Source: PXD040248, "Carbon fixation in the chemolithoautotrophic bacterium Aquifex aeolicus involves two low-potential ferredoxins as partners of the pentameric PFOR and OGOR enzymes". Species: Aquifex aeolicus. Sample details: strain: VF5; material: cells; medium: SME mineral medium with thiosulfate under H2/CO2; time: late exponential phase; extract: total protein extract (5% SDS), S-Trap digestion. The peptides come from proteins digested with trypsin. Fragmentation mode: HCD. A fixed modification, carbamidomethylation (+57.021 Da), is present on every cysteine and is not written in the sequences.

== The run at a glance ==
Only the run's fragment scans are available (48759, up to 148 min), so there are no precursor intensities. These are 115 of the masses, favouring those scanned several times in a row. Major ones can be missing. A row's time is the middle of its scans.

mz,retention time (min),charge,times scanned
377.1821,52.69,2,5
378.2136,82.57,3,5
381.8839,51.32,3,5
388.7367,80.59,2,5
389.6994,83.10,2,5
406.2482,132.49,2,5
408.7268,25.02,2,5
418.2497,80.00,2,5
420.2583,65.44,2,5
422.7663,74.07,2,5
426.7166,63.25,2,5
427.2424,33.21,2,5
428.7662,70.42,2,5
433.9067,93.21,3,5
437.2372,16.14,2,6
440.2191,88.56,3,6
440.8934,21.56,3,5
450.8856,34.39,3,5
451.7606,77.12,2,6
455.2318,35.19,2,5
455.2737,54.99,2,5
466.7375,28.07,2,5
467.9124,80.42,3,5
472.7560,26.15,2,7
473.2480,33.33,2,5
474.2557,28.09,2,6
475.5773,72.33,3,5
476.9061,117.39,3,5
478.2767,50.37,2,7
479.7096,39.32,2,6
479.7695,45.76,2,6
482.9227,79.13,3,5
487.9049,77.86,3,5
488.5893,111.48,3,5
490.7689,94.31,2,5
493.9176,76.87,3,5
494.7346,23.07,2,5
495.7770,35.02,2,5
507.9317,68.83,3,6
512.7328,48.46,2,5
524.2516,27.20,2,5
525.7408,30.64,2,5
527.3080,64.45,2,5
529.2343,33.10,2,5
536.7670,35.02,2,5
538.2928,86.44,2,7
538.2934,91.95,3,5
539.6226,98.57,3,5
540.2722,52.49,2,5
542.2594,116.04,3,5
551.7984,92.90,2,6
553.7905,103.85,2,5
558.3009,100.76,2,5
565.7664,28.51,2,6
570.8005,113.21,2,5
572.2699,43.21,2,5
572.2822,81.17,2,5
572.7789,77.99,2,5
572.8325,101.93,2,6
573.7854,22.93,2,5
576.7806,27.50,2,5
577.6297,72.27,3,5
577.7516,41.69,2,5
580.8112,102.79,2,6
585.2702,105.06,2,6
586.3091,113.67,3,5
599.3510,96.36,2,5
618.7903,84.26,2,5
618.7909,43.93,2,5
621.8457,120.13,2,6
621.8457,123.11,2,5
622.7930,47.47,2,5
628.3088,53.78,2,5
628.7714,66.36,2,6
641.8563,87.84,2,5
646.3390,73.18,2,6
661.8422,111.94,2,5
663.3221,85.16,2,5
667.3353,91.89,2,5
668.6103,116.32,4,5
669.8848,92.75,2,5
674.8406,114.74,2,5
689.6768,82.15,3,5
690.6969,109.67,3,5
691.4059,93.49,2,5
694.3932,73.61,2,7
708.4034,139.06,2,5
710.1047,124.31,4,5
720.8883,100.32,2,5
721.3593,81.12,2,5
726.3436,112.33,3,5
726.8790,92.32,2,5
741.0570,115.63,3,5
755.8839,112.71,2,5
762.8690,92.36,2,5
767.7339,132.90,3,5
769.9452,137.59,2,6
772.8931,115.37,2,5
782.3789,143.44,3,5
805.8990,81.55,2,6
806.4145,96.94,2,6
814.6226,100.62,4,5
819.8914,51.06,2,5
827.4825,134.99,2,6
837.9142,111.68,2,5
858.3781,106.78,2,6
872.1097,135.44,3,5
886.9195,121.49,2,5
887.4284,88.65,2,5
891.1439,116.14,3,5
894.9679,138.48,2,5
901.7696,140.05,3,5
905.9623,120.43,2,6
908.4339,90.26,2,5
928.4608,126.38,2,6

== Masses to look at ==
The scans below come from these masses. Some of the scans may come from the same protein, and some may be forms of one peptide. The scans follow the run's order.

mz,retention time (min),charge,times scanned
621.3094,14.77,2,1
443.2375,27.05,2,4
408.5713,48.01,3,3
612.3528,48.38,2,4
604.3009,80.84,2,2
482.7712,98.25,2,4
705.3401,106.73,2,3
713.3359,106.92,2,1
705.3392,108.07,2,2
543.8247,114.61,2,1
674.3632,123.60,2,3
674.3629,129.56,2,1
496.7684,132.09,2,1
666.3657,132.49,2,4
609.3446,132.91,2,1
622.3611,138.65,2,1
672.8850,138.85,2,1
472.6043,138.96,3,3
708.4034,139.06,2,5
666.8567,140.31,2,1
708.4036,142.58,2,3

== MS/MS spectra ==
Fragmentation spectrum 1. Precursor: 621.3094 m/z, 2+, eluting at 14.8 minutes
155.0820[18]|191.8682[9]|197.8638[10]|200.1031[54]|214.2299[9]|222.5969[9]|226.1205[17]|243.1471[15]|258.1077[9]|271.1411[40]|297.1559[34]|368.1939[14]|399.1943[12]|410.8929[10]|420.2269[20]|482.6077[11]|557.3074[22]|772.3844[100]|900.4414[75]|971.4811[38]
Peaks accounted for:
* 200.1031 = b3
* 226.1205 = int GAP
* 243.1471 = a4
* 271.1411 = b4
* 297.1559 = int PAQ
* 368.1939 = int APAQ
* 399.1943 = b6
* 772.3844 = y7
* 900.4414 = y9
* 971.4811 = y10
Peptide call: AGAAAGAPAQAEEK [fairly confident, 90%]
From: Large ribosomal subunit protein bL12 (rplL, P0A466)

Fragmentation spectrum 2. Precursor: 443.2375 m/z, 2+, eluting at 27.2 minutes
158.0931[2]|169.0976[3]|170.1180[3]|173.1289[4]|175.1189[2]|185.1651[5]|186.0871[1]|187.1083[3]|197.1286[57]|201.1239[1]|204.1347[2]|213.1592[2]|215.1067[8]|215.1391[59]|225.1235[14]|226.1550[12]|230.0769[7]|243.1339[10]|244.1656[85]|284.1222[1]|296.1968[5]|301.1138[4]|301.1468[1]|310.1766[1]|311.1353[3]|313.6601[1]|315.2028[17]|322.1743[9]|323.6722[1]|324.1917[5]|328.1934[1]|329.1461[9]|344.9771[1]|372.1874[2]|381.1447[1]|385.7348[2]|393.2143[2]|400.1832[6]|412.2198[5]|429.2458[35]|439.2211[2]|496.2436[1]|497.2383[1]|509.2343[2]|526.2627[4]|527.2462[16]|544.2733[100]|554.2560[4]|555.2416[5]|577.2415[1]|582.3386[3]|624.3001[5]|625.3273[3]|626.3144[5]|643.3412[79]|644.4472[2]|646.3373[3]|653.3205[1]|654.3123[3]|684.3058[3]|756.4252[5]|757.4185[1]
Peaks accounted for:
* 158.0931 = int NA-CO
* 169.0976 = int AP
* 185.1651 = int LV-CO
* 186.0871 = int NA
* 213.1592 = int LV
* 215.1391 = a2
* 225.1235 = b2-H2O
* 226.1550 = y2-H2O
* 230.0769 = int DN
* 243.1339 = b2
* 244.1656 = y2
* 301.1138 = int DNA
* 313.6601 = y6-NH3^2+
* 315.2028 = y3
* 322.1743 = y6^2+
* 324.1917 = b3-H2O
* 329.1461 = int VDN
* 400.1832 = int VDNA
* 412.2198 = y4-NH3
* 429.2458 = y4
* 439.2211 = b4-H2O
* 526.2627 = y5-H2O
* 527.2462 = y5-NH3
* 544.2733 = y5
* 624.3001 = b6-H2O
* 625.3273 = y6-H2O
* 626.3144 = y6-NH3
* 643.3412 = y6
* 756.4252 = y7
Peptide call: ELVDNAPK [confident, 99%]
From: Large ribosomal subunit protein bL12 (rplL, P0A466)

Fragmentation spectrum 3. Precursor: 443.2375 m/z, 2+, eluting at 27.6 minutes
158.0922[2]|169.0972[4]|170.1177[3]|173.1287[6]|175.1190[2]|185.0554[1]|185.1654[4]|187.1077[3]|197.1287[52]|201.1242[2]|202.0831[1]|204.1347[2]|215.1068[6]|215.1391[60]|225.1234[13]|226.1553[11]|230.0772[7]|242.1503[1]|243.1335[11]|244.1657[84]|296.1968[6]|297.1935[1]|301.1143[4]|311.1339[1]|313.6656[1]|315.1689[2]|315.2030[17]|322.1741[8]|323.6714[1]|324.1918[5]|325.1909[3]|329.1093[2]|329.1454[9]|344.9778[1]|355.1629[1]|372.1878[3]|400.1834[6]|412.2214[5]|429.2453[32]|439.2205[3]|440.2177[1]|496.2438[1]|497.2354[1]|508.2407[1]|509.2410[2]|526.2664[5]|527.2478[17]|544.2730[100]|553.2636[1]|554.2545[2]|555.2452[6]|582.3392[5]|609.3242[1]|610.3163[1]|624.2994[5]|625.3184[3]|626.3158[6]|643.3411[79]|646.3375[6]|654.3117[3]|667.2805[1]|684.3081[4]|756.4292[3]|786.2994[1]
Same precursor as scan 2 and at about the same time. The peaks in common include that scan's b2, y2, y3, y4, y5, y6, y6^2+ and y7.
Peaks accounted for:
* 169.0972 = int AP
* 202.0831 = int DN-CO
* 215.1391 = a2
* 225.1234 = b2-H2O
* 226.1553 = y2-H2O
* 230.0772 = int DN
* 243.1335 = b2
* 244.1657 = y2
* 297.1935 = y3-H2O
* 301.1143 = int DNA
* 315.2030 = y3
* 322.1741 = y6^2+
* 324.1918 = b3-H2O
* 329.1454 = int VDN
* 400.1834 = int VDNA
* 412.2214 = y4-NH3
* 429.2453 = y4
* 439.2205 = b4-H2O
* 526.2664 = y5-H2O
* 527.2478 = y5-NH3
* 544.2730 = y5
* 553.2636 = b5-H2O
* 624.2994 = b6-H2O
* 626.3158 = y6-NH3
* 643.3411 = y6
* 756.4292 = y7
Peptide call: ELVDNAPK [confident, 99%]
From: Large ribosomal subunit protein bL12 (rplL, P0A466)

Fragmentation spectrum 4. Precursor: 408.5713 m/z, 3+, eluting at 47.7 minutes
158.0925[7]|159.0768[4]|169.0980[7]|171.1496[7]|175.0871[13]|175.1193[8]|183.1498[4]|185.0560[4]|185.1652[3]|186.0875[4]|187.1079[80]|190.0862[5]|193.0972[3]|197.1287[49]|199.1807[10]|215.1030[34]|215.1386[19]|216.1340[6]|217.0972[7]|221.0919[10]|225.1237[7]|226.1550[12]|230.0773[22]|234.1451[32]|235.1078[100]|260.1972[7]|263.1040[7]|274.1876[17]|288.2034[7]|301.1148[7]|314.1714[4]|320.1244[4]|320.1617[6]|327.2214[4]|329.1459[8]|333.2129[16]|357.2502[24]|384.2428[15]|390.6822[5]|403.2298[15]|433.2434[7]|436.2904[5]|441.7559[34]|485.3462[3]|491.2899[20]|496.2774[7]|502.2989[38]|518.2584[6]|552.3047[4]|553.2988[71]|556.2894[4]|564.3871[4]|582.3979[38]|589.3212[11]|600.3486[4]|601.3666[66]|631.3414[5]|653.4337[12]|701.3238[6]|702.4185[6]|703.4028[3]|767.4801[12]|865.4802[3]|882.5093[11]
Against scan 2, the neutral mass is about 338.23 Da heavier. Moved by the same mass, divided by the ion's charge: scan 2's y2 to 582.3979 (y5 here), y3 to 653.4337 (y6 here), y4 to 767.4801 (y7 here), y5 to 882.5093 (y8 here), y6^2+ to 491.2899 (y9^2+ here).
Peaks accounted for:
* 215.1386 = a2
* 225.1237 = b2-H2O
* 260.1972 = y2
* 301.1148 = int DNA
* 327.2214 = y6^2+
* 329.1459 = int VDN
* 357.2502 = y3
* 384.2428 = y7^2+
* 433.2434 = y8-NH3^2+
* 436.2904 = int PKPI
* 441.7559 = y8^2+
* 485.3462 = y4
* 491.2899 = y9^2+
* 582.3979 = y5
* 653.4337 = y6
* 767.4801 = y7
* 865.4802 = y8-NH3
* 882.5093 = y8
Peptide call: ELVDNAPKPIK [confident, 99%]
From: Large ribosomal subunit protein bL12 (rplL, P0A466)
Probably mixed in: DVVVEVR, 2+, precursor 408.23. Ions: y1 175.1193, b2 215.1030, y2 274.1876, b3 314.1714, y3 403.2298, y4 502.2989, y5 601.3666

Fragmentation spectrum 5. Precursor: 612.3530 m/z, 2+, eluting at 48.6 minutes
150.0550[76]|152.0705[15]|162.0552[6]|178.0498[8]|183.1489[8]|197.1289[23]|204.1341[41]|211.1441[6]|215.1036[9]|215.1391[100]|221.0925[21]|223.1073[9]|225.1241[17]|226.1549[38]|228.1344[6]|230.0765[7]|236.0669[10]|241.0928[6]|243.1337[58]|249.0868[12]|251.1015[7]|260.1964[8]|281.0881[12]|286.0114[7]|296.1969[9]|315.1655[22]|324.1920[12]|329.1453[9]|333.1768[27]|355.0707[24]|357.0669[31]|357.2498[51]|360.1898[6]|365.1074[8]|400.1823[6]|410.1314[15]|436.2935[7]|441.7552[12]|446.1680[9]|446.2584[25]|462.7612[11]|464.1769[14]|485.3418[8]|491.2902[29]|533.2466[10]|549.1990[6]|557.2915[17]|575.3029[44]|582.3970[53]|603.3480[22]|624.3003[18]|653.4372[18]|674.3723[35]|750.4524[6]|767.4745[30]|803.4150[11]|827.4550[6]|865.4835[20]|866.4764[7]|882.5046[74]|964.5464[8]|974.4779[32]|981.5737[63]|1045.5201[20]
Same neutral mass as scan 4, at another charge. Recurring here: scan 4's y3, y4, y5, y6, y7, y8, y8^2+ and y9^2+.
Peaks accounted for:
* 183.1489 = int PI-CO
* 211.1441 = int PI
* 215.1036 = int VD
* 215.1391 = a2
* 225.1241 = b2-H2O
* 226.1549 = int PK
* 230.0765 = int DN
* 243.1337 = b2
* 260.1964 = y2
* 324.1920 = b3-H2O
* 329.1453 = int VDN
* 357.2498 = y3
* 400.1823 = int VDNA
* 436.2935 = int PKPI
* 441.7552 = y8^2+
* 485.3418 = y4
* 491.2902 = y9^2+
* 582.3970 = y5
* 603.3480 = p-H2O^2+
* 624.3003 = b6-H2O
* 653.4372 = y6
* 750.4524 = y7-NH3
* 767.4745 = y7
* 865.4835 = y8-NH3
* 882.5046 = y8
* 964.5464 = y9-NH3
* 981.5737 = y9
Peptide call: ELVDNAPKPIK [confident, 99%]
From: Large ribosomal subunit protein bL12 (rplL, P0A466)

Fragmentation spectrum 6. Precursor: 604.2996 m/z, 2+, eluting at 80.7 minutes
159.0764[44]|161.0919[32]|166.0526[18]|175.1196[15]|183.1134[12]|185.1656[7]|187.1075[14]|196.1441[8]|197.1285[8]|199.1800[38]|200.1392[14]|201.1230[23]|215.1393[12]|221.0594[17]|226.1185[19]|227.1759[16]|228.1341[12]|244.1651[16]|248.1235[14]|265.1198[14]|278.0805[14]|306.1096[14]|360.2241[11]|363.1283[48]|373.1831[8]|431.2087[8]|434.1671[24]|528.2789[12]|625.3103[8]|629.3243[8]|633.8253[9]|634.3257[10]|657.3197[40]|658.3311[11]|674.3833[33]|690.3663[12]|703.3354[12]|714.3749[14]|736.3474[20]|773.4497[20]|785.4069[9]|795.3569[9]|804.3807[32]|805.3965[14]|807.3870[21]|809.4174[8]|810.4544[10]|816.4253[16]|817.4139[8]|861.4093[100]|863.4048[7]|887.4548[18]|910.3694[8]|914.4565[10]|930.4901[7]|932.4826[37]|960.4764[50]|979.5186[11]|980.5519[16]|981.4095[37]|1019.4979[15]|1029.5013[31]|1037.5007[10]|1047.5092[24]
Peaks accounted for:
* 161.0919 = y2
* 248.1235 = y3
* 431.2087 = b7^2+
* 528.2789 = b4
* 629.3243 = a5
* 657.3197 = b5
* 804.3807 = b6
* 861.4093 = b7
* 932.4826 = a8
* 960.4764 = b8
* 1029.5013 = b9-H2O
* 1047.5092 = b9
Peptide call: RLEEEFGVSAA [confident, 99%]
From: Large ribosomal subunit protein bL12 (rplL, P0A466)

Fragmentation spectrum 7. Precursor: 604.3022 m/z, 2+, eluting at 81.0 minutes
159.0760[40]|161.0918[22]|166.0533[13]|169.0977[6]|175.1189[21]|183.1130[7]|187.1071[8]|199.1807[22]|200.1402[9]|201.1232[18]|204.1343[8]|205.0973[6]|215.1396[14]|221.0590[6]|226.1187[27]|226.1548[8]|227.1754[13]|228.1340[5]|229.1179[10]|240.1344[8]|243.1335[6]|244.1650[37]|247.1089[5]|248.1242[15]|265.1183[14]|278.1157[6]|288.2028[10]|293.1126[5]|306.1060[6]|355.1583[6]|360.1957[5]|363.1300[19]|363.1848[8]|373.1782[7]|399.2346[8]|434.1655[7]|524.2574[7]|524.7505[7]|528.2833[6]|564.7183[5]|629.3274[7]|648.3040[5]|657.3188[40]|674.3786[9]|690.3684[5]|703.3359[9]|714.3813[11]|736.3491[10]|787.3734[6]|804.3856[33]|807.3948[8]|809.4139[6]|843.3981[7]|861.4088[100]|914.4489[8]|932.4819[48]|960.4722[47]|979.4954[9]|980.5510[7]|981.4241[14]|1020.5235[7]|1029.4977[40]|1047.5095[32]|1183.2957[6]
The same precursor as scan 6 and at about the same time. Recurring here: scan 6's b5, b6, b7, b8, b9, y2 and y3.
Peaks accounted for:
* 161.0918 = y2
* 248.1242 = y3
* 399.2346 = b3
* 524.2574 = b9^2+
* 629.3274 = a5
* 657.3188 = b5
* 804.3856 = b6
* 843.3981 = b7-H2O
* 861.4088 = b7
* 932.4819 = a8
* 960.4722 = b8
* 1029.4977 = b9-H2O
* 1047.5095 = b9
Peptide call: RLEEEFGVSAA [confident, 99%]
From: Large ribosomal subunit protein bL12 (rplL, P0A466)

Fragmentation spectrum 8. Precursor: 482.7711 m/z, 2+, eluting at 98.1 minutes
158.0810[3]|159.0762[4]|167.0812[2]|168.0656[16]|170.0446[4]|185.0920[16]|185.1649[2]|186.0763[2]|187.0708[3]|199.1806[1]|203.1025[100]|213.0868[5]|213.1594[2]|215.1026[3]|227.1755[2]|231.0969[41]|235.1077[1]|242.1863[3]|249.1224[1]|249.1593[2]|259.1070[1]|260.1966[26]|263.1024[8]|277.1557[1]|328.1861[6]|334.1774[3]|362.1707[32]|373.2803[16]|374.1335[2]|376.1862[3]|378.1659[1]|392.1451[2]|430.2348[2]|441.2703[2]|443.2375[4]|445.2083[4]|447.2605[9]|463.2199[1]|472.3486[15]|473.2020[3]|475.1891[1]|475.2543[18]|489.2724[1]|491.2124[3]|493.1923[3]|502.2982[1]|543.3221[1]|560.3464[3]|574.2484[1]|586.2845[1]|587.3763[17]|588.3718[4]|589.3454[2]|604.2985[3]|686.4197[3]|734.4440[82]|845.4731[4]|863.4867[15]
Peaks accounted for:
* 185.1649 = int VI-CO
* 199.1806 = int IL-CO
* 203.1025 = a2
* 213.0868 = b2-H2O
* 213.1594 = int VI
* 215.1026 = int DV
* 227.1755 = int IL
* 231.0969 = b2
* 235.1077 = int FD-CO
* 242.1863 = y2-H2O
* 260.1966 = y2
* 263.1024 = int FD
* 328.1861 = int DVI
* 362.1707 = int FDV
* 373.2803 = y3
* 374.1335 = int EFD-H2O
* 378.1659 = b3
* 392.1451 = int EFD
* 441.2703 = int DVIL
* 472.3486 = y4
* 475.2543 = int FDVI
* 491.2124 = int EFDV
* 493.1923 = b4
* 574.2484 = b5-H2O
* 587.3763 = y5
* 734.4440 = y6
* 845.4731 = y7-H2O
* 863.4867 = y7
Peptide call: TEFDVILK [confident, 99%]
From: Large ribosomal subunit protein bL12 (rplL, P0A466)

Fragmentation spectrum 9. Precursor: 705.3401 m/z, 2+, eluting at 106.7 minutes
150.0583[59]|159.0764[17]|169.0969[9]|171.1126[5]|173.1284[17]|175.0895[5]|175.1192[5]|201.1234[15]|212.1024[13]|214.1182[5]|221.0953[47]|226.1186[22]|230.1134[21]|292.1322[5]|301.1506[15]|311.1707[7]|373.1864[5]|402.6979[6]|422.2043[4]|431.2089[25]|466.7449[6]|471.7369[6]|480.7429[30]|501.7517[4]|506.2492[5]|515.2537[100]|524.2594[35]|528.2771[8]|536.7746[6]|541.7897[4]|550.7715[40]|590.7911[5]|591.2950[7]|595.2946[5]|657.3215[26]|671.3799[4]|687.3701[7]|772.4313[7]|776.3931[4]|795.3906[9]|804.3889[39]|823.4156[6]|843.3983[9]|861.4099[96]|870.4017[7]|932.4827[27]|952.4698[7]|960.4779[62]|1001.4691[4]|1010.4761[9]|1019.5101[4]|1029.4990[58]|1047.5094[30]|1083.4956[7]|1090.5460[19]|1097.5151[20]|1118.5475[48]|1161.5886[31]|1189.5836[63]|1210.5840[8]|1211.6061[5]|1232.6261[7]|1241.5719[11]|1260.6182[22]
Against scan 7, this peptide measures about 202.08 Da heavier. Shared peaks include scan 7's b5, b6, b7, b8, b9 and b9^2+.
Peaks accounted for:
* 150.0583 = y1
* 159.0764 = int SA
* 212.1024 = int SAA-H2O
* 214.1182 = int AAA
* 221.0953 = y2
* 230.1134 = int SAA
* 292.1322 = y3
* 301.1506 = int SAAA
* 402.6979 = b6^2+
* 422.2043 = b7-H2O^2+
* 431.2089 = b7^2+
* 471.7369 = b8-H2O^2+
* 480.7429 = b8^2+
* 515.2537 = b9-H2O^2+
* 524.2594 = b9^2+
* 528.2771 = b4
* 550.7715 = b10-H2O^2+
* 595.2946 = b11^2+
* 657.3215 = b5
* 776.3931 = a6
* 804.3889 = b6
* 843.3983 = b7-H2O
* 861.4099 = b7
* 932.4827 = a8
* 960.4779 = b8
* 1019.5101 = a9
* 1029.4990 = b9-H2O
* 1047.5094 = b9
* 1090.5460 = a10
* 1118.5475 = b10
* 1161.5886 = a11
* 1189.5836 = b11
* 1232.6261 = a12
* 1260.6182 = b12
Peptide call: RLEEEFGVSAAAM [confident, 99%]
From: Large ribosomal subunit protein bL12 (rplL, P0A466)

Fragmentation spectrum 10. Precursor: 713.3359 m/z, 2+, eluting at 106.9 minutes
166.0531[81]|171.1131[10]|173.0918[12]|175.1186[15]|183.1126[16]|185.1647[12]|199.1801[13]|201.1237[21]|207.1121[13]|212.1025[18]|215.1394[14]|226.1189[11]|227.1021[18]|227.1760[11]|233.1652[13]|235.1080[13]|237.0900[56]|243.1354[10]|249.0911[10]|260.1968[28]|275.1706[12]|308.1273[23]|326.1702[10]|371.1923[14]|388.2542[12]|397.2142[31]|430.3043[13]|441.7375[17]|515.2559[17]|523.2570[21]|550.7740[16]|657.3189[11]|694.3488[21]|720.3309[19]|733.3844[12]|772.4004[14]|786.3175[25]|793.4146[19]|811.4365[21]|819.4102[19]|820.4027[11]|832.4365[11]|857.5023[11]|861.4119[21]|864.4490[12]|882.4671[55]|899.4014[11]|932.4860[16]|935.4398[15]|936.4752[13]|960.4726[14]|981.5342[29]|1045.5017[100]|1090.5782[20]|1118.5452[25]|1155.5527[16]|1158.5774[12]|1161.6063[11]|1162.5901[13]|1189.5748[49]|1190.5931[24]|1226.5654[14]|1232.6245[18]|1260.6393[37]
Compared with scan 9, this peptide measures about 15.99 Da heavier. Recurring here: that scan's b5, b7, b8, b10 and b11. Moved by the same mass: scan 9's y1 to 166.0531, y2 to 237.0900, y3 to 308.1273.
Peaks accounted for:
* 166.0531 = y1
* 173.0918 = y2-CH4SO
* 237.0900 = y2
* 308.1273 = y3
* 515.2559 = b9-H2O^2+
* 550.7740 = b10-H2O^2+
* 657.3189 = b5
* 861.4119 = b7
* 932.4860 = a8
* 960.4726 = b8
* 1118.5452 = b10
* 1189.5748 = b11
Peptide call: RLEEEFGVSAAAM[Oxidation] [confident, 99%]
From: Large ribosomal subunit protein bL12 (rplL, P0A466)

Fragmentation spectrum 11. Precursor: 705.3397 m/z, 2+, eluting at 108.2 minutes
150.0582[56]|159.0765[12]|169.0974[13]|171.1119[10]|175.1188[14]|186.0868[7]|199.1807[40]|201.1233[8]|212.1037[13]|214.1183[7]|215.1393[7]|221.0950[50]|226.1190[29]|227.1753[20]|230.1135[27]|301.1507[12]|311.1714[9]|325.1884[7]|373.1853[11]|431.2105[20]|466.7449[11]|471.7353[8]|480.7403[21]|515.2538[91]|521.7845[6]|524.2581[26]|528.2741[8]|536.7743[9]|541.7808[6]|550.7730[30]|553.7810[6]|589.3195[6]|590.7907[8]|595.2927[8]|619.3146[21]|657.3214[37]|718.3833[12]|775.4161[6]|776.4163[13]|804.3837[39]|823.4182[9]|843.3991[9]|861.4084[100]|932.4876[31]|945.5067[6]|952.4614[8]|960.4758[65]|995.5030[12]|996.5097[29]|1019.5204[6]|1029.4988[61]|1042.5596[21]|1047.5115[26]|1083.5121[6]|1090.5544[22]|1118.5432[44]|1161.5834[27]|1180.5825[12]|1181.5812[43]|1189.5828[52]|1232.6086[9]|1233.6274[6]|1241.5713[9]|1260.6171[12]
The same precursor as scan 9, but 2 min later. Recurring here: scan 9's b9, b9^2+, b10, b11, b11^2+, b12, y1 and y2.
Peaks accounted for:
* 150.0582 = y1
* 159.0765 = int SA
* 212.1037 = int SAA-H2O
* 214.1183 = int AAA
* 221.0950 = y2
* 230.1135 = int SAA
* 301.1507 = int SAAA
* 431.2105 = b7^2+
* 471.7353 = b8-H2O^2+
* 480.7403 = b8^2+
* 515.2538 = b9-H2O^2+
* 524.2581 = b9^2+
* 528.2741 = b4
* 550.7730 = b10-H2O^2+
* 595.2927 = b11^2+
* 657.3214 = b5
* 804.3837 = b6
* 843.3991 = b7-H2O
* 861.4084 = b7
* 932.4876 = a8
* 960.4758 = b8
* 1019.5204 = a9
* 1029.4988 = b9-H2O
* 1047.5115 = b9
* 1090.5544 = a10
* 1118.5432 = b10
* 1161.5834 = a11
* 1189.5828 = b11
* 1260.6171 = b12
Peptide call: RLEEEFGVSAAAM [confident, 99%]
From: Large ribosomal subunit protein bL12 (rplL, P0A466)

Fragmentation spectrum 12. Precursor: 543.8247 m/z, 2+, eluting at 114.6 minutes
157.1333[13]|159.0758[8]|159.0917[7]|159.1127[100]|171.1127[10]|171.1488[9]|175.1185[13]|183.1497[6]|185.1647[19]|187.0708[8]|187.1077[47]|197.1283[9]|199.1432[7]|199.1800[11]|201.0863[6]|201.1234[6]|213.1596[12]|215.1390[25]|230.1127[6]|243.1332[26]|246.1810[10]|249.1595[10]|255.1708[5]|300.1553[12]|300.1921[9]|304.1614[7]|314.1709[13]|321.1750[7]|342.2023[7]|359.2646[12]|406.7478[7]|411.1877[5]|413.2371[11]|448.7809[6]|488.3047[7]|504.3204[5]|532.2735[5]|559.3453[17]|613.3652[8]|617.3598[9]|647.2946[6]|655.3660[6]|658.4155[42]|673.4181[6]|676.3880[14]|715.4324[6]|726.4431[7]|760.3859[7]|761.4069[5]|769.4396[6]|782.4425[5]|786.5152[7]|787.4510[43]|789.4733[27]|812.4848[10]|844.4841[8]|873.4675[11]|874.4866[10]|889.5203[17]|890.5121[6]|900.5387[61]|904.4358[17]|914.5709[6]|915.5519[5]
Peaks accounted for:
* 159.1127 = a2
* 171.1127 = int VA
* 185.1647 = int VL-CO
* 187.1077 = b2
* 201.0863 = int AE
* 213.1596 = int VL
* 215.1390 = int LE-CO
* 243.1332 = int LE
* 246.1810 = y2
* 300.1553 = int EVA
* 300.1921 = b3
* 314.1709 = int AEL
* 342.2023 = int VLE
* 359.2646 = y3
* 413.2371 = int LEVA
* 488.3047 = y4
* 559.3453 = y5
* 658.4155 = y6
* 769.4396 = y7-H2O
* 787.4510 = y7
* 900.5387 = y8
Peptide call: SVLEVAELVK [confident, 99%]
From: Large ribosomal subunit protein bL12 (rplL, P0A466)

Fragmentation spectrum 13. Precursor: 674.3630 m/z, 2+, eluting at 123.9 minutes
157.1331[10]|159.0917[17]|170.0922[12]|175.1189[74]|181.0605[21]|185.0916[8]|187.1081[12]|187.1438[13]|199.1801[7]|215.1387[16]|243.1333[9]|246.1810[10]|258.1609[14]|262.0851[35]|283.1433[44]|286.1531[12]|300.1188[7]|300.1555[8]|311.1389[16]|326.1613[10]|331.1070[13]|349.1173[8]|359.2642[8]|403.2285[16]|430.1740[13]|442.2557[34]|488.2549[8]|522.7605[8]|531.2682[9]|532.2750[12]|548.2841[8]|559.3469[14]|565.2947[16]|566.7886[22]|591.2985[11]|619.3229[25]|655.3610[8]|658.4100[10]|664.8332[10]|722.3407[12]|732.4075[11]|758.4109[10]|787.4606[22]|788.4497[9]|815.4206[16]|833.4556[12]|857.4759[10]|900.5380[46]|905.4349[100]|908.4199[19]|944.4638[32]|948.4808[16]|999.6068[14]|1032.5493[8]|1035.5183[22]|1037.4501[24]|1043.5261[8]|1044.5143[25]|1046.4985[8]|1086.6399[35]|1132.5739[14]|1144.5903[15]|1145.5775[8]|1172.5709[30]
Against scan 12, this peptide measures about 261.08 Da heavier. Recurring here: scan 12's y2, y3, y5, y6, y7 and y8.
Peaks accounted for:
* 246.1810 = y2
* 262.0851 = b2
* 300.1555 = int EVA
* 331.1070 = b3-H2O
* 349.1173 = b3
* 359.2642 = y3
* 430.1740 = b4-H2O
* 442.2557 = y8-NH3^2+
* 559.3469 = y5
* 658.4100 = y6
* 787.4606 = y7
* 900.5380 = y8
* 999.6068 = y9
* 1086.6399 = y10
Peptide call: NM[Oxidation]SVLEVAELVK [confident, 99%]
From: Large ribosomal subunit protein bL12 (rplL, P0A466)

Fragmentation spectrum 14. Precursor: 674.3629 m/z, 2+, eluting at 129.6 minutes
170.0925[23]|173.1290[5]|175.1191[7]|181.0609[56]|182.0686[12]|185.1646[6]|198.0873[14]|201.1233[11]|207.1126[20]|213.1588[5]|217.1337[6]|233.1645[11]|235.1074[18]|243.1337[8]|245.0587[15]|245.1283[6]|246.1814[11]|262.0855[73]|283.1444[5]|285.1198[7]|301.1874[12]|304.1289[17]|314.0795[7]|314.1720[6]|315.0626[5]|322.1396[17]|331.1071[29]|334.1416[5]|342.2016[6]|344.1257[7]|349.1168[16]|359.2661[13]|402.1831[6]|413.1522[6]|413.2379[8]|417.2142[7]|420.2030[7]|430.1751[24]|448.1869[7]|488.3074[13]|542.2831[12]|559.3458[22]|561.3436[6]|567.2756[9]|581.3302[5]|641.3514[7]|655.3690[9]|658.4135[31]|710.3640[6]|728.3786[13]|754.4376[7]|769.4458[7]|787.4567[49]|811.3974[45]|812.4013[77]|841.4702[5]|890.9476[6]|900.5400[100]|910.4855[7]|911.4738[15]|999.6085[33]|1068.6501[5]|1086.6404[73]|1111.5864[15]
Same precursor as scan 13, but 6 min later. Recurring here: that scan's y2, y3, y5, y6, y7, y8, y9 and y10.
Peaks accounted for:
* 185.1646 = int VL-CO
* 198.0873 = b2-CH4SO
* 213.1588 = int VL
* 243.1337 = int LE
* 245.0587 = b2-NH3
* 246.1814 = y2
* 262.0855 = b2
* 285.1198 = b3-CH4SO
* 314.1720 = int AEL
* 331.1071 = b3-H2O
* 334.1416 = int M[Oxidation]SV
* 342.2016 = int VLE
* 349.1168 = b3
* 359.2661 = y3
* 413.2379 = int LEVA
* 430.1751 = b4-H2O
* 448.1869 = b4
* 488.3074 = y4
* 559.3458 = y5
* 658.4135 = y6
* 769.4458 = y7-H2O
* 787.4567 = y7
* 900.5400 = y8
* 999.6085 = y9
* 1086.6404 = y10
Peptide call: NM[Oxidation]SVLEVAELVK [confident, 99%]
From: Large ribosomal subunit protein bL12 (rplL, P0A466)

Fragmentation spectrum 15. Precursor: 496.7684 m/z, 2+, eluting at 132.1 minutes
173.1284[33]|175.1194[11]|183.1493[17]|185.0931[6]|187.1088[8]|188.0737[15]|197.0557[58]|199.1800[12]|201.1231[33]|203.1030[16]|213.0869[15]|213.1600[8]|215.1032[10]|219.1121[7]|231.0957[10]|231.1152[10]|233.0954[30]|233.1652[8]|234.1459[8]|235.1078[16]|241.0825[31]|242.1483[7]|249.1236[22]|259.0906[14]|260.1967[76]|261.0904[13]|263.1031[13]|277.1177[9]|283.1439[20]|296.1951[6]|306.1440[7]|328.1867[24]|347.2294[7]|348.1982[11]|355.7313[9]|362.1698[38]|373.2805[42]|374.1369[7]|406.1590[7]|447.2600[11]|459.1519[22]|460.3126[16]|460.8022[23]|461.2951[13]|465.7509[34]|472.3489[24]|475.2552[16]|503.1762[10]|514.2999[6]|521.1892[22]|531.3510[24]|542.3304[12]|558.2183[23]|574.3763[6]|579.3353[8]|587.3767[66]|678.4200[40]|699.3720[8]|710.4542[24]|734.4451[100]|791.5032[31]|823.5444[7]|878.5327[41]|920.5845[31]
Compared with scan 8, this peptide measures about 27.99 Da heavier. Recurring here: scan 8's y2, y3, y4, y5 and y6. Shifted by that mass: that scan's b2 to 259.0906, b3 to 406.1590, b4 to 521.1892.
Peaks accounted for:
* 231.0957 = a2
* 241.0825 = b2-H2O
* 259.0906 = b2
* 260.1967 = y2
* 328.1867 = int DVI
* 362.1698 = int FDV
* 373.2805 = y3
* 406.1590 = b3
* 472.3489 = y4
* 475.2552 = int FDVI
* 503.1762 = b4-H2O
* 521.1892 = b4
* 587.3767 = y5
* 734.4451 = y6
Peptide call: [Formyl]-TEFDVILK [fairly confident, 90%]
From: Large ribosomal subunit protein bL12 (rplL, P0A466)

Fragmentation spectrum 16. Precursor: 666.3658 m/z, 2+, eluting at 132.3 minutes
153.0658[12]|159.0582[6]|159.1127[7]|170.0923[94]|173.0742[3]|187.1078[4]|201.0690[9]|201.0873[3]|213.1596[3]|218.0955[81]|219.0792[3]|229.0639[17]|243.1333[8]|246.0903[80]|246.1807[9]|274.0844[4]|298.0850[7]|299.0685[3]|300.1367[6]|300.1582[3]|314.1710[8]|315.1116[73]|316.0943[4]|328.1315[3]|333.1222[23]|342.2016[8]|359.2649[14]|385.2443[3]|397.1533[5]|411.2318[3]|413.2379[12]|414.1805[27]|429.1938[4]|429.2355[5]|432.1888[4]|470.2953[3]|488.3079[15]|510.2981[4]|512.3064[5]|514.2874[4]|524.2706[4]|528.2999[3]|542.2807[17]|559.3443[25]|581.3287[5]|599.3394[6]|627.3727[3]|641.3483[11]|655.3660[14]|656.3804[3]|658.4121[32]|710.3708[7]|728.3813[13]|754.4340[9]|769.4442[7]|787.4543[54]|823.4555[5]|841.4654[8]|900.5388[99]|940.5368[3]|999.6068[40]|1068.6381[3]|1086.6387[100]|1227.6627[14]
Compared with scan 14, the neutral mass is about 15.99 Da lighter. The peaks in common include that scan's y3, y4, y5, y6, y7, y8, y9 and y10. Moved by the same mass: scan 14's b2 to 246.0903, b3 to 333.1222, b4 to 432.1888.
Peaks accounted for:
* 159.1127 = int SV-CO
* 187.1078 = int SV
* 201.0690 = int MS-H2O
* 201.0873 = int AE
* 213.1596 = int VL
* 218.0955 = a2
* 219.0792 = int MS
* 229.0639 = b2-NH3
* 243.1333 = int LE
* 246.0903 = b2
* 246.1807 = y2
* 314.1710 = int AEL
* 315.1116 = b3-H2O
* 316.0943 = b3-NH3
* 333.1222 = b3
* 342.2016 = int VLE
* 359.2649 = y3
* 413.2379 = int LEVA
* 414.1805 = b4-H2O
* 429.1938 = int EVAE
* 429.2355 = int SVLE
* 432.1888 = b4
* 470.2953 = y4-H2O
* 488.3079 = y4
* 559.3443 = y5
* 658.4121 = y6
* 769.4442 = y7-H2O
* 787.4543 = y7
* 900.5388 = y8
* 999.6068 = y9
* 1068.6381 = y10-H2O
* 1086.6387 = y10
Peptide call: NMSVLEVAELVK [confident, 99%]
From: Large ribosomal subunit protein bL12 (rplL, P0A466)

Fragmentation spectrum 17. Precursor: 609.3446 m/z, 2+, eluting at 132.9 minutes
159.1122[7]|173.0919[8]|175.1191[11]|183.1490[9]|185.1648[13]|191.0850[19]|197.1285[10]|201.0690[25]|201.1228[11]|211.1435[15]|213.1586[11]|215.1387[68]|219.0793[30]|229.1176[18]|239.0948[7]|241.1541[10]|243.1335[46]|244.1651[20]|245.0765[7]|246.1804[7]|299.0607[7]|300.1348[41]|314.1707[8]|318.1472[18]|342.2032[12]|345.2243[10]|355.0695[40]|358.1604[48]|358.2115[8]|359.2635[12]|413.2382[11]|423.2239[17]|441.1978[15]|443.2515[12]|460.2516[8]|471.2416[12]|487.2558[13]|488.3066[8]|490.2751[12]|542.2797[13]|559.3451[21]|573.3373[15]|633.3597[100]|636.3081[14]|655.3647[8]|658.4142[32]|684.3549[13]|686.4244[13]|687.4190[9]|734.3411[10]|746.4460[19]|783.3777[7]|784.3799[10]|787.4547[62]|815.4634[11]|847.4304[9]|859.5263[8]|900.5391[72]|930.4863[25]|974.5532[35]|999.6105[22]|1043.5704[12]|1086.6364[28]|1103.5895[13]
Relative to scan 16, the neutral mass is about 114.04 Da lighter. The peaks in common include that scan's y3, y4, y5, y6, y7, y8, y9 and y10. Shifted by that mass: scan 16's b3 to 219.0793 (b2 here), b4 to 318.1472 (b3 here).
Peaks accounted for:
* 191.0850 = a2
* 201.0690 = b2-H2O
* 219.0793 = b2
* 246.1804 = y2
* 300.1348 = b3-H2O
* 314.1707 = int AEL
* 318.1472 = b3
* 342.2032 = int VLE
* 359.2635 = y3
* 413.2382 = int LEVA
* 488.3066 = y4
* 559.3451 = y5
* 658.4142 = y6
* 787.4547 = y7
* 900.5391 = y8
* 999.6105 = y9
* 1086.6364 = y10
Peptide call: MSVLEVAELVK [confident, 99%]
From: Large ribosomal subunit protein bL12 (rplL, P0A466)

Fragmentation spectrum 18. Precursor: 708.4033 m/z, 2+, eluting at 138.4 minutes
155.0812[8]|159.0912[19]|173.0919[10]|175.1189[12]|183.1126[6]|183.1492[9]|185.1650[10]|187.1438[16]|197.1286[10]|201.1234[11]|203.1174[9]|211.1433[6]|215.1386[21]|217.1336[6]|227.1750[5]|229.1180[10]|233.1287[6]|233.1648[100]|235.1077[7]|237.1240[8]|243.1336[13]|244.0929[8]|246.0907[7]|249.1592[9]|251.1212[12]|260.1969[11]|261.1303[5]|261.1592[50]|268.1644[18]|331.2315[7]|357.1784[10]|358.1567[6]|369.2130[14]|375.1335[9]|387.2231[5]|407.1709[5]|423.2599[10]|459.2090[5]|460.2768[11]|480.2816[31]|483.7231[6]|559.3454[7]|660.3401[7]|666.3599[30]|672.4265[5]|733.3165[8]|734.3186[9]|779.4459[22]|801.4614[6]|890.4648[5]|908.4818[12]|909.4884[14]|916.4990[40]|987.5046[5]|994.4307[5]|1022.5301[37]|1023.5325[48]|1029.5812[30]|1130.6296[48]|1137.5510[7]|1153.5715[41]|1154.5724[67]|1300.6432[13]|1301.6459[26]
Peaks accounted for:
* 155.0812 = b2-H2O
* 173.0919 = b2
* 260.1969 = y2
* 268.1644 = b3-H2O
* 331.2315 = y3
* 369.2130 = b4-H2O
* 387.2231 = b4
* 459.2090 = int TIDE
* 460.2768 = y4
* 559.3454 = y5
* 672.4265 = y6
* 916.4990 = y8
* 1029.5812 = y9
* 1130.6296 = y10
Peptide call: ATLTIDEIVEAIK [confident, 99%]
From: Large ribosomal subunit protein bL12 (rplL, P0A466)
Probably mixed in: IFMNELWGYIK, 2+, precursor 707.37. Ions: b2 261.1592, y3 423.2599, y4 480.2816, y5 666.3599, y6 779.4459, y7 908.4818, y8 1022.5301, y9 1153.5715, y10 1300.6432

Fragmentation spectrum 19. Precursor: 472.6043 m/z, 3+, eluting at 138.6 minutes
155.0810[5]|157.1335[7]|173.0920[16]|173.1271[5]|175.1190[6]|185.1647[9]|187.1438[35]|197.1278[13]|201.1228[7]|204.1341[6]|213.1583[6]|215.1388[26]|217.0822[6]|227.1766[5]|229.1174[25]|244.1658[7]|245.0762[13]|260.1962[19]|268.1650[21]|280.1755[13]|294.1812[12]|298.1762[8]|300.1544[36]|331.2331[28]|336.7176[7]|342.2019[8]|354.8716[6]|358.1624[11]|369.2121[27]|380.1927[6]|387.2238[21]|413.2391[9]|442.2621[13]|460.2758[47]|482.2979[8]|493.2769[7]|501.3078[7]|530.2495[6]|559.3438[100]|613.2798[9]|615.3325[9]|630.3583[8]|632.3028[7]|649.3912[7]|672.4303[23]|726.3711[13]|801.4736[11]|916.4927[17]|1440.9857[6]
The same neutral mass as scan 18, in a different charge state and at about the same time. Shared peaks include scan 18's b2, b4, y2, y3, y4, y5, y6 and y8.
Peaks accounted for:
* 155.0810 = b2-H2O
* 173.0920 = b2
* 185.1647 = int IV-CO
* 187.1438 = int TL-CO
* 197.1278 = int TL-H2O
* 201.1228 = int ID-CO
* 213.1583 = int IV
* 215.1388 = int TL
* 217.0822 = int DE-CO
* 229.1174 = int ID
* 245.0762 = int DE
* 260.1962 = y2
* 268.1650 = b3-H2O
* 280.1755 = y5^2+
* 300.1544 = int VEA
* 331.2331 = y3
* 336.7176 = y6^2+
* 342.2019 = int EIV
* 358.1624 = int IDE
* 369.2121 = b4-H2O
* 387.2238 = b4
* 413.2391 = int IVEA
* 442.2621 = y4-H2O
* 460.2758 = y4
* 482.2979 = b5-H2O
* 559.3438 = y5
* 615.3325 = b6
* 672.4303 = y6
* 726.3711 = b7-H2O
* 801.4736 = y7
* 916.4927 = y8
Peptide call: ATLTIDEIVEAIK [confident, 99%]
From: Large ribosomal subunit protein bL12 (rplL, P0A466)

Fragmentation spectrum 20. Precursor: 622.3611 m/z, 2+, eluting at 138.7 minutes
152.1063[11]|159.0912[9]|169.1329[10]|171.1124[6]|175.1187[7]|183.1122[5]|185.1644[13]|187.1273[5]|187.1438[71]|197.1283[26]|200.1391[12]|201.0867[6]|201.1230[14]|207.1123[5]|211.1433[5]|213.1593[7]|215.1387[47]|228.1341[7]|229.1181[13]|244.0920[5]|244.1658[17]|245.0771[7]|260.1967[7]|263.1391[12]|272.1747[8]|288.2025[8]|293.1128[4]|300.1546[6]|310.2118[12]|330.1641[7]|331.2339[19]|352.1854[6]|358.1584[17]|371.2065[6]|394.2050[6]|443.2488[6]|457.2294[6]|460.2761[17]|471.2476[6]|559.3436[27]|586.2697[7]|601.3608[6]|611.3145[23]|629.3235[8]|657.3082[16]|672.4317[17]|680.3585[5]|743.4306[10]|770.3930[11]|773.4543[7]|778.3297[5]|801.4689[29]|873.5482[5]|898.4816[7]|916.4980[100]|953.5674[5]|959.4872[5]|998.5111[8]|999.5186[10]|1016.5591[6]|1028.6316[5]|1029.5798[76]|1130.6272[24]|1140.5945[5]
Compared with scan 19, this peptide measures about 172.08 Da lighter. Recurring here: scan 19's y2, y3, y4, y5, y6, y7 and y8. Moved by the same mass: that scan's b4 to 215.1387 (b2 here), b6 to 443.2488 (b4 here).
Peaks accounted for:
* 185.1644 = int IV-CO
* 187.1438 = a2
* 197.1283 = b2-H2O
* 201.0867 = int EA
* 201.1230 = int ID-CO
* 213.1593 = int IV
* 215.1387 = b2
* 229.1181 = int ID
* 245.0771 = int DE
* 260.1967 = y2
* 300.1546 = int VEA
* 310.2118 = b3-H2O
* 330.1641 = int TID
* 331.2339 = y3
* 358.1584 = int IDE
* 443.2488 = b4
* 457.2294 = int DEIV
* 460.2761 = y4
* 471.2476 = int IDEI
* 559.3436 = y5
* 672.4317 = y6
* 801.4689 = y7
* 898.4816 = y8-H2O
* 916.4980 = y8
* 1029.5798 = y9
* 1130.6272 = y10
Peptide call: LTIDEIVEAIK [confident, 99%]
From: Large ribosomal subunit protein bL12 (rplL, P0A466)

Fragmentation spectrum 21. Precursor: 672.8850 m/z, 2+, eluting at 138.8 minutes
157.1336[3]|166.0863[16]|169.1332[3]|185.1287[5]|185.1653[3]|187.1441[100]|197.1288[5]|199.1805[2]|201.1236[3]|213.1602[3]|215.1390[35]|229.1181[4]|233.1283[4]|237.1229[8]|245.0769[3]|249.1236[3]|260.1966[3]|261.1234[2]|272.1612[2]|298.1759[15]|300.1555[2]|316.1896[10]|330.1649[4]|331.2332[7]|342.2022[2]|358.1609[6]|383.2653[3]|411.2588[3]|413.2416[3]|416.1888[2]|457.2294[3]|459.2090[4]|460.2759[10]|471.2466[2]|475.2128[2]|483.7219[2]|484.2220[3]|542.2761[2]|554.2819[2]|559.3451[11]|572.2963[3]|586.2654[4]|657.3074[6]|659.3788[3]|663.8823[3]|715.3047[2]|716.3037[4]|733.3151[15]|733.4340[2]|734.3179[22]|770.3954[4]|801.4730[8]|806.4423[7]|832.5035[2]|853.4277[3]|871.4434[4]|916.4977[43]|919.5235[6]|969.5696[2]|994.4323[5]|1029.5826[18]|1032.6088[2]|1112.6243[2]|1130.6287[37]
Compared with scan 19, this peptide measures about 71.04 Da lighter. The peaks in common include scan 19's y2, y3, y4, y5, y7 and y8. Shifted by that mass: that scan's b4 to 316.1896 (b3 here).
Peaks accounted for:
* 157.1336 = int AI-CO
* 185.1287 = int AI
* 185.1653 = int IV-CO
* 187.1441 = a2
* 197.1288 = b2-H2O
* 201.1236 = int ID-CO
* 213.1602 = int IV
* 215.1390 = b2
* 229.1181 = int ID
* 245.0769 = int DE
* 260.1966 = y2
* 298.1759 = b3-H2O
* 300.1555 = int VEA
* 316.1896 = b3
* 330.1649 = int TID
* 331.2332 = y3
* 342.2022 = int EIV
* 358.1609 = int IDE
* 411.2588 = b4-H2O
* 413.2416 = int IVEA
* 457.2294 = int DEIV
* 459.2090 = int TIDE
* 460.2759 = y4
* 471.2466 = int IDEI
* 559.3451 = y5
* 663.8823 = p-H2O^2+
* 801.4730 = y7
* 916.4977 = y8
* 1029.5826 = y9
* 1112.6243 = y10-H2O
* 1130.6287 = y10
Peptide call: TLTIDEIVEAIK [confident, 99%]
From: Large ribosomal subunit protein bL12 (rplL, P0A466)

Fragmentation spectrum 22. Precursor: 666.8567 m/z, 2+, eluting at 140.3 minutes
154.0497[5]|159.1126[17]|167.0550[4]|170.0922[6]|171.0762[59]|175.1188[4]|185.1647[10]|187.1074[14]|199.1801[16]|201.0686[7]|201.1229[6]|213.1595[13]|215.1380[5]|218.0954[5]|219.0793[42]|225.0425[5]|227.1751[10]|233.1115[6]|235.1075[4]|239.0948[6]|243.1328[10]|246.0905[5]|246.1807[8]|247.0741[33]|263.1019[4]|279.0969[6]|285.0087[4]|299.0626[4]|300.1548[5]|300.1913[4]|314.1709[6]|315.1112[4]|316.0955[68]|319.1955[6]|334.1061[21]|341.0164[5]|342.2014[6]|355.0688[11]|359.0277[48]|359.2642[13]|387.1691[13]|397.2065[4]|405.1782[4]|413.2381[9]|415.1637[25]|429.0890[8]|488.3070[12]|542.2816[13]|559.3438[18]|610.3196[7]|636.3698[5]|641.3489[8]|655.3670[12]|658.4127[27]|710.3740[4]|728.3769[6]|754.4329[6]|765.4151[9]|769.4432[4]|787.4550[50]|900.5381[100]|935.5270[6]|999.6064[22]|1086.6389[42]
Compared with scan 16, the neutral mass is about 0.98 Da heavier. The peaks in common include scan 16's y3, y4, y5, y6, y7, y8, y9 and y10. Moved by the same mass: scan 16's b2 to 247.0741, b3 to 334.1061.
Peaks accounted for:
* 159.1126 = int SV-CO
* 185.1647 = int VL-CO
* 187.1074 = int SV
* 213.1595 = int VL
* 215.1380 = int LE-CO
* 219.0793 = a2
* 243.1328 = int LE
* 246.1807 = y2
* 247.0741 = b2
* 300.1548 = int EVA
* 300.1913 = int SVL
* 314.1709 = int AEL
* 316.0955 = b3-H2O
* 334.1061 = b3
* 342.2014 = int VLE
* 359.2642 = y3
* 413.2381 = int LEVA
* 415.1637 = b4-H2O
* 488.3070 = y4
* 559.3438 = y5
* 658.4127 = y6
* 769.4432 = y7-H2O
* 787.4550 = y7
* 900.5381 = y8
* 999.6064 = y9
* 1086.6389 = y10
Peptide call: N[Deamidated]MSVLEVAELVK [confident, 99%]
From: Large ribosomal subunit protein bL12 (rplL, P0A466)

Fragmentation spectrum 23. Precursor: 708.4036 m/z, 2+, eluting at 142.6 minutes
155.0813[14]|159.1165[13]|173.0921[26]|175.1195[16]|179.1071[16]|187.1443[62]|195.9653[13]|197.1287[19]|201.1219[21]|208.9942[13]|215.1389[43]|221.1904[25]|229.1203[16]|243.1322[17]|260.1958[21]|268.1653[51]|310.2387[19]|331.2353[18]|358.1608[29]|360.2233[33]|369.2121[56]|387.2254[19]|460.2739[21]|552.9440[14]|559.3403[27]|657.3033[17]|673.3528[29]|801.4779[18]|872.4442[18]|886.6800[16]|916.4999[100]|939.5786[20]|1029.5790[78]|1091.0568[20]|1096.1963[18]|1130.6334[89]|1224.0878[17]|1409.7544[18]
The same precursor as scan 18, but 4 min later. Shared peaks include scan 18's b4, y2, y3, y4, y5, y8, y9 and y10.
Peaks accounted for:
* 155.0813 = b2-H2O
* 173.0921 = b2
* 187.1443 = int TL-CO
* 197.1287 = int TL-H2O
* 201.1219 = int ID-CO
* 215.1389 = int TL
* 229.1203 = int ID
* 243.1322 = int EI
* 260.1958 = y2
* 268.1653 = b3-H2O
* 331.2353 = y3
* 358.1608 = int IDE
* 369.2121 = b4-H2O
* 387.2254 = b4
* 460.2739 = y4
* 559.3403 = y5
* 801.4779 = y7
* 916.4999 = y8
* 1029.5790 = y9
* 1130.6334 = y10
Peptide call: ATLTIDEIVEAIK [confident, 99%]
From: Large ribosomal subunit protein bL12 (rplL, P0A466)

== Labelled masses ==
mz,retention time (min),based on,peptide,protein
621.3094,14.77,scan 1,AGAAAGAPAQAEEK,rplL
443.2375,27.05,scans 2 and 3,ELVDNAPK,rplL
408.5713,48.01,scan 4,ELVDNAPKPIK,rplL
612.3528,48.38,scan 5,ELVDNAPKPIK,rplL
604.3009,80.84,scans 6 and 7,RLEEEFGVSAA,rplL
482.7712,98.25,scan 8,TEFDVILK,rplL
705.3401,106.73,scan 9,RLEEEFGVSAAAM,rplL
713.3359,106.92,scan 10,RLEEEFGVSAAAM[Oxidation],rplL
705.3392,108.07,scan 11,RLEEEFGVSAAAM,rplL
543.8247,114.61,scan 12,SVLEVAELVK,rplL
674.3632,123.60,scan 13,NM[Oxidation]SVLEVAELVK,rplL
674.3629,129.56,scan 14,NM[Oxidation]SVLEVAELVK,rplL
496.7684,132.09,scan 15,[Formyl]-TEFDVILK,rplL
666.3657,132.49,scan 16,NMSVLEVAELVK,rplL
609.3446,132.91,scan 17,MSVLEVAELVK,rplL
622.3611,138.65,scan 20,LTIDEIVEAIK,rplL
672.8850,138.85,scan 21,TLTIDEIVEAIK,rplL
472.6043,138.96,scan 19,ATLTIDEIVEAIK,rplL
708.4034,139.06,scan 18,ATLTIDEIVEAIK,rplL
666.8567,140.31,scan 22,N[Deamidated]MSVLEVAELVK,rplL
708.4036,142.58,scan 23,ATLTIDEIVEAIK,rplL

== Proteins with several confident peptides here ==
- Scans 1, 2, 3, 4, 5, 6, 7, 8, 9, 10, 11, 12, 13, 14, 15, 16, 17, 18, 19, 20, 21, 22 and 23: 12 peptides of Large ribosomal subunit protein bL12 (rplL, P0A466). These scans cover residues 2-39, 46-67 and 93-103 of its 128 residues.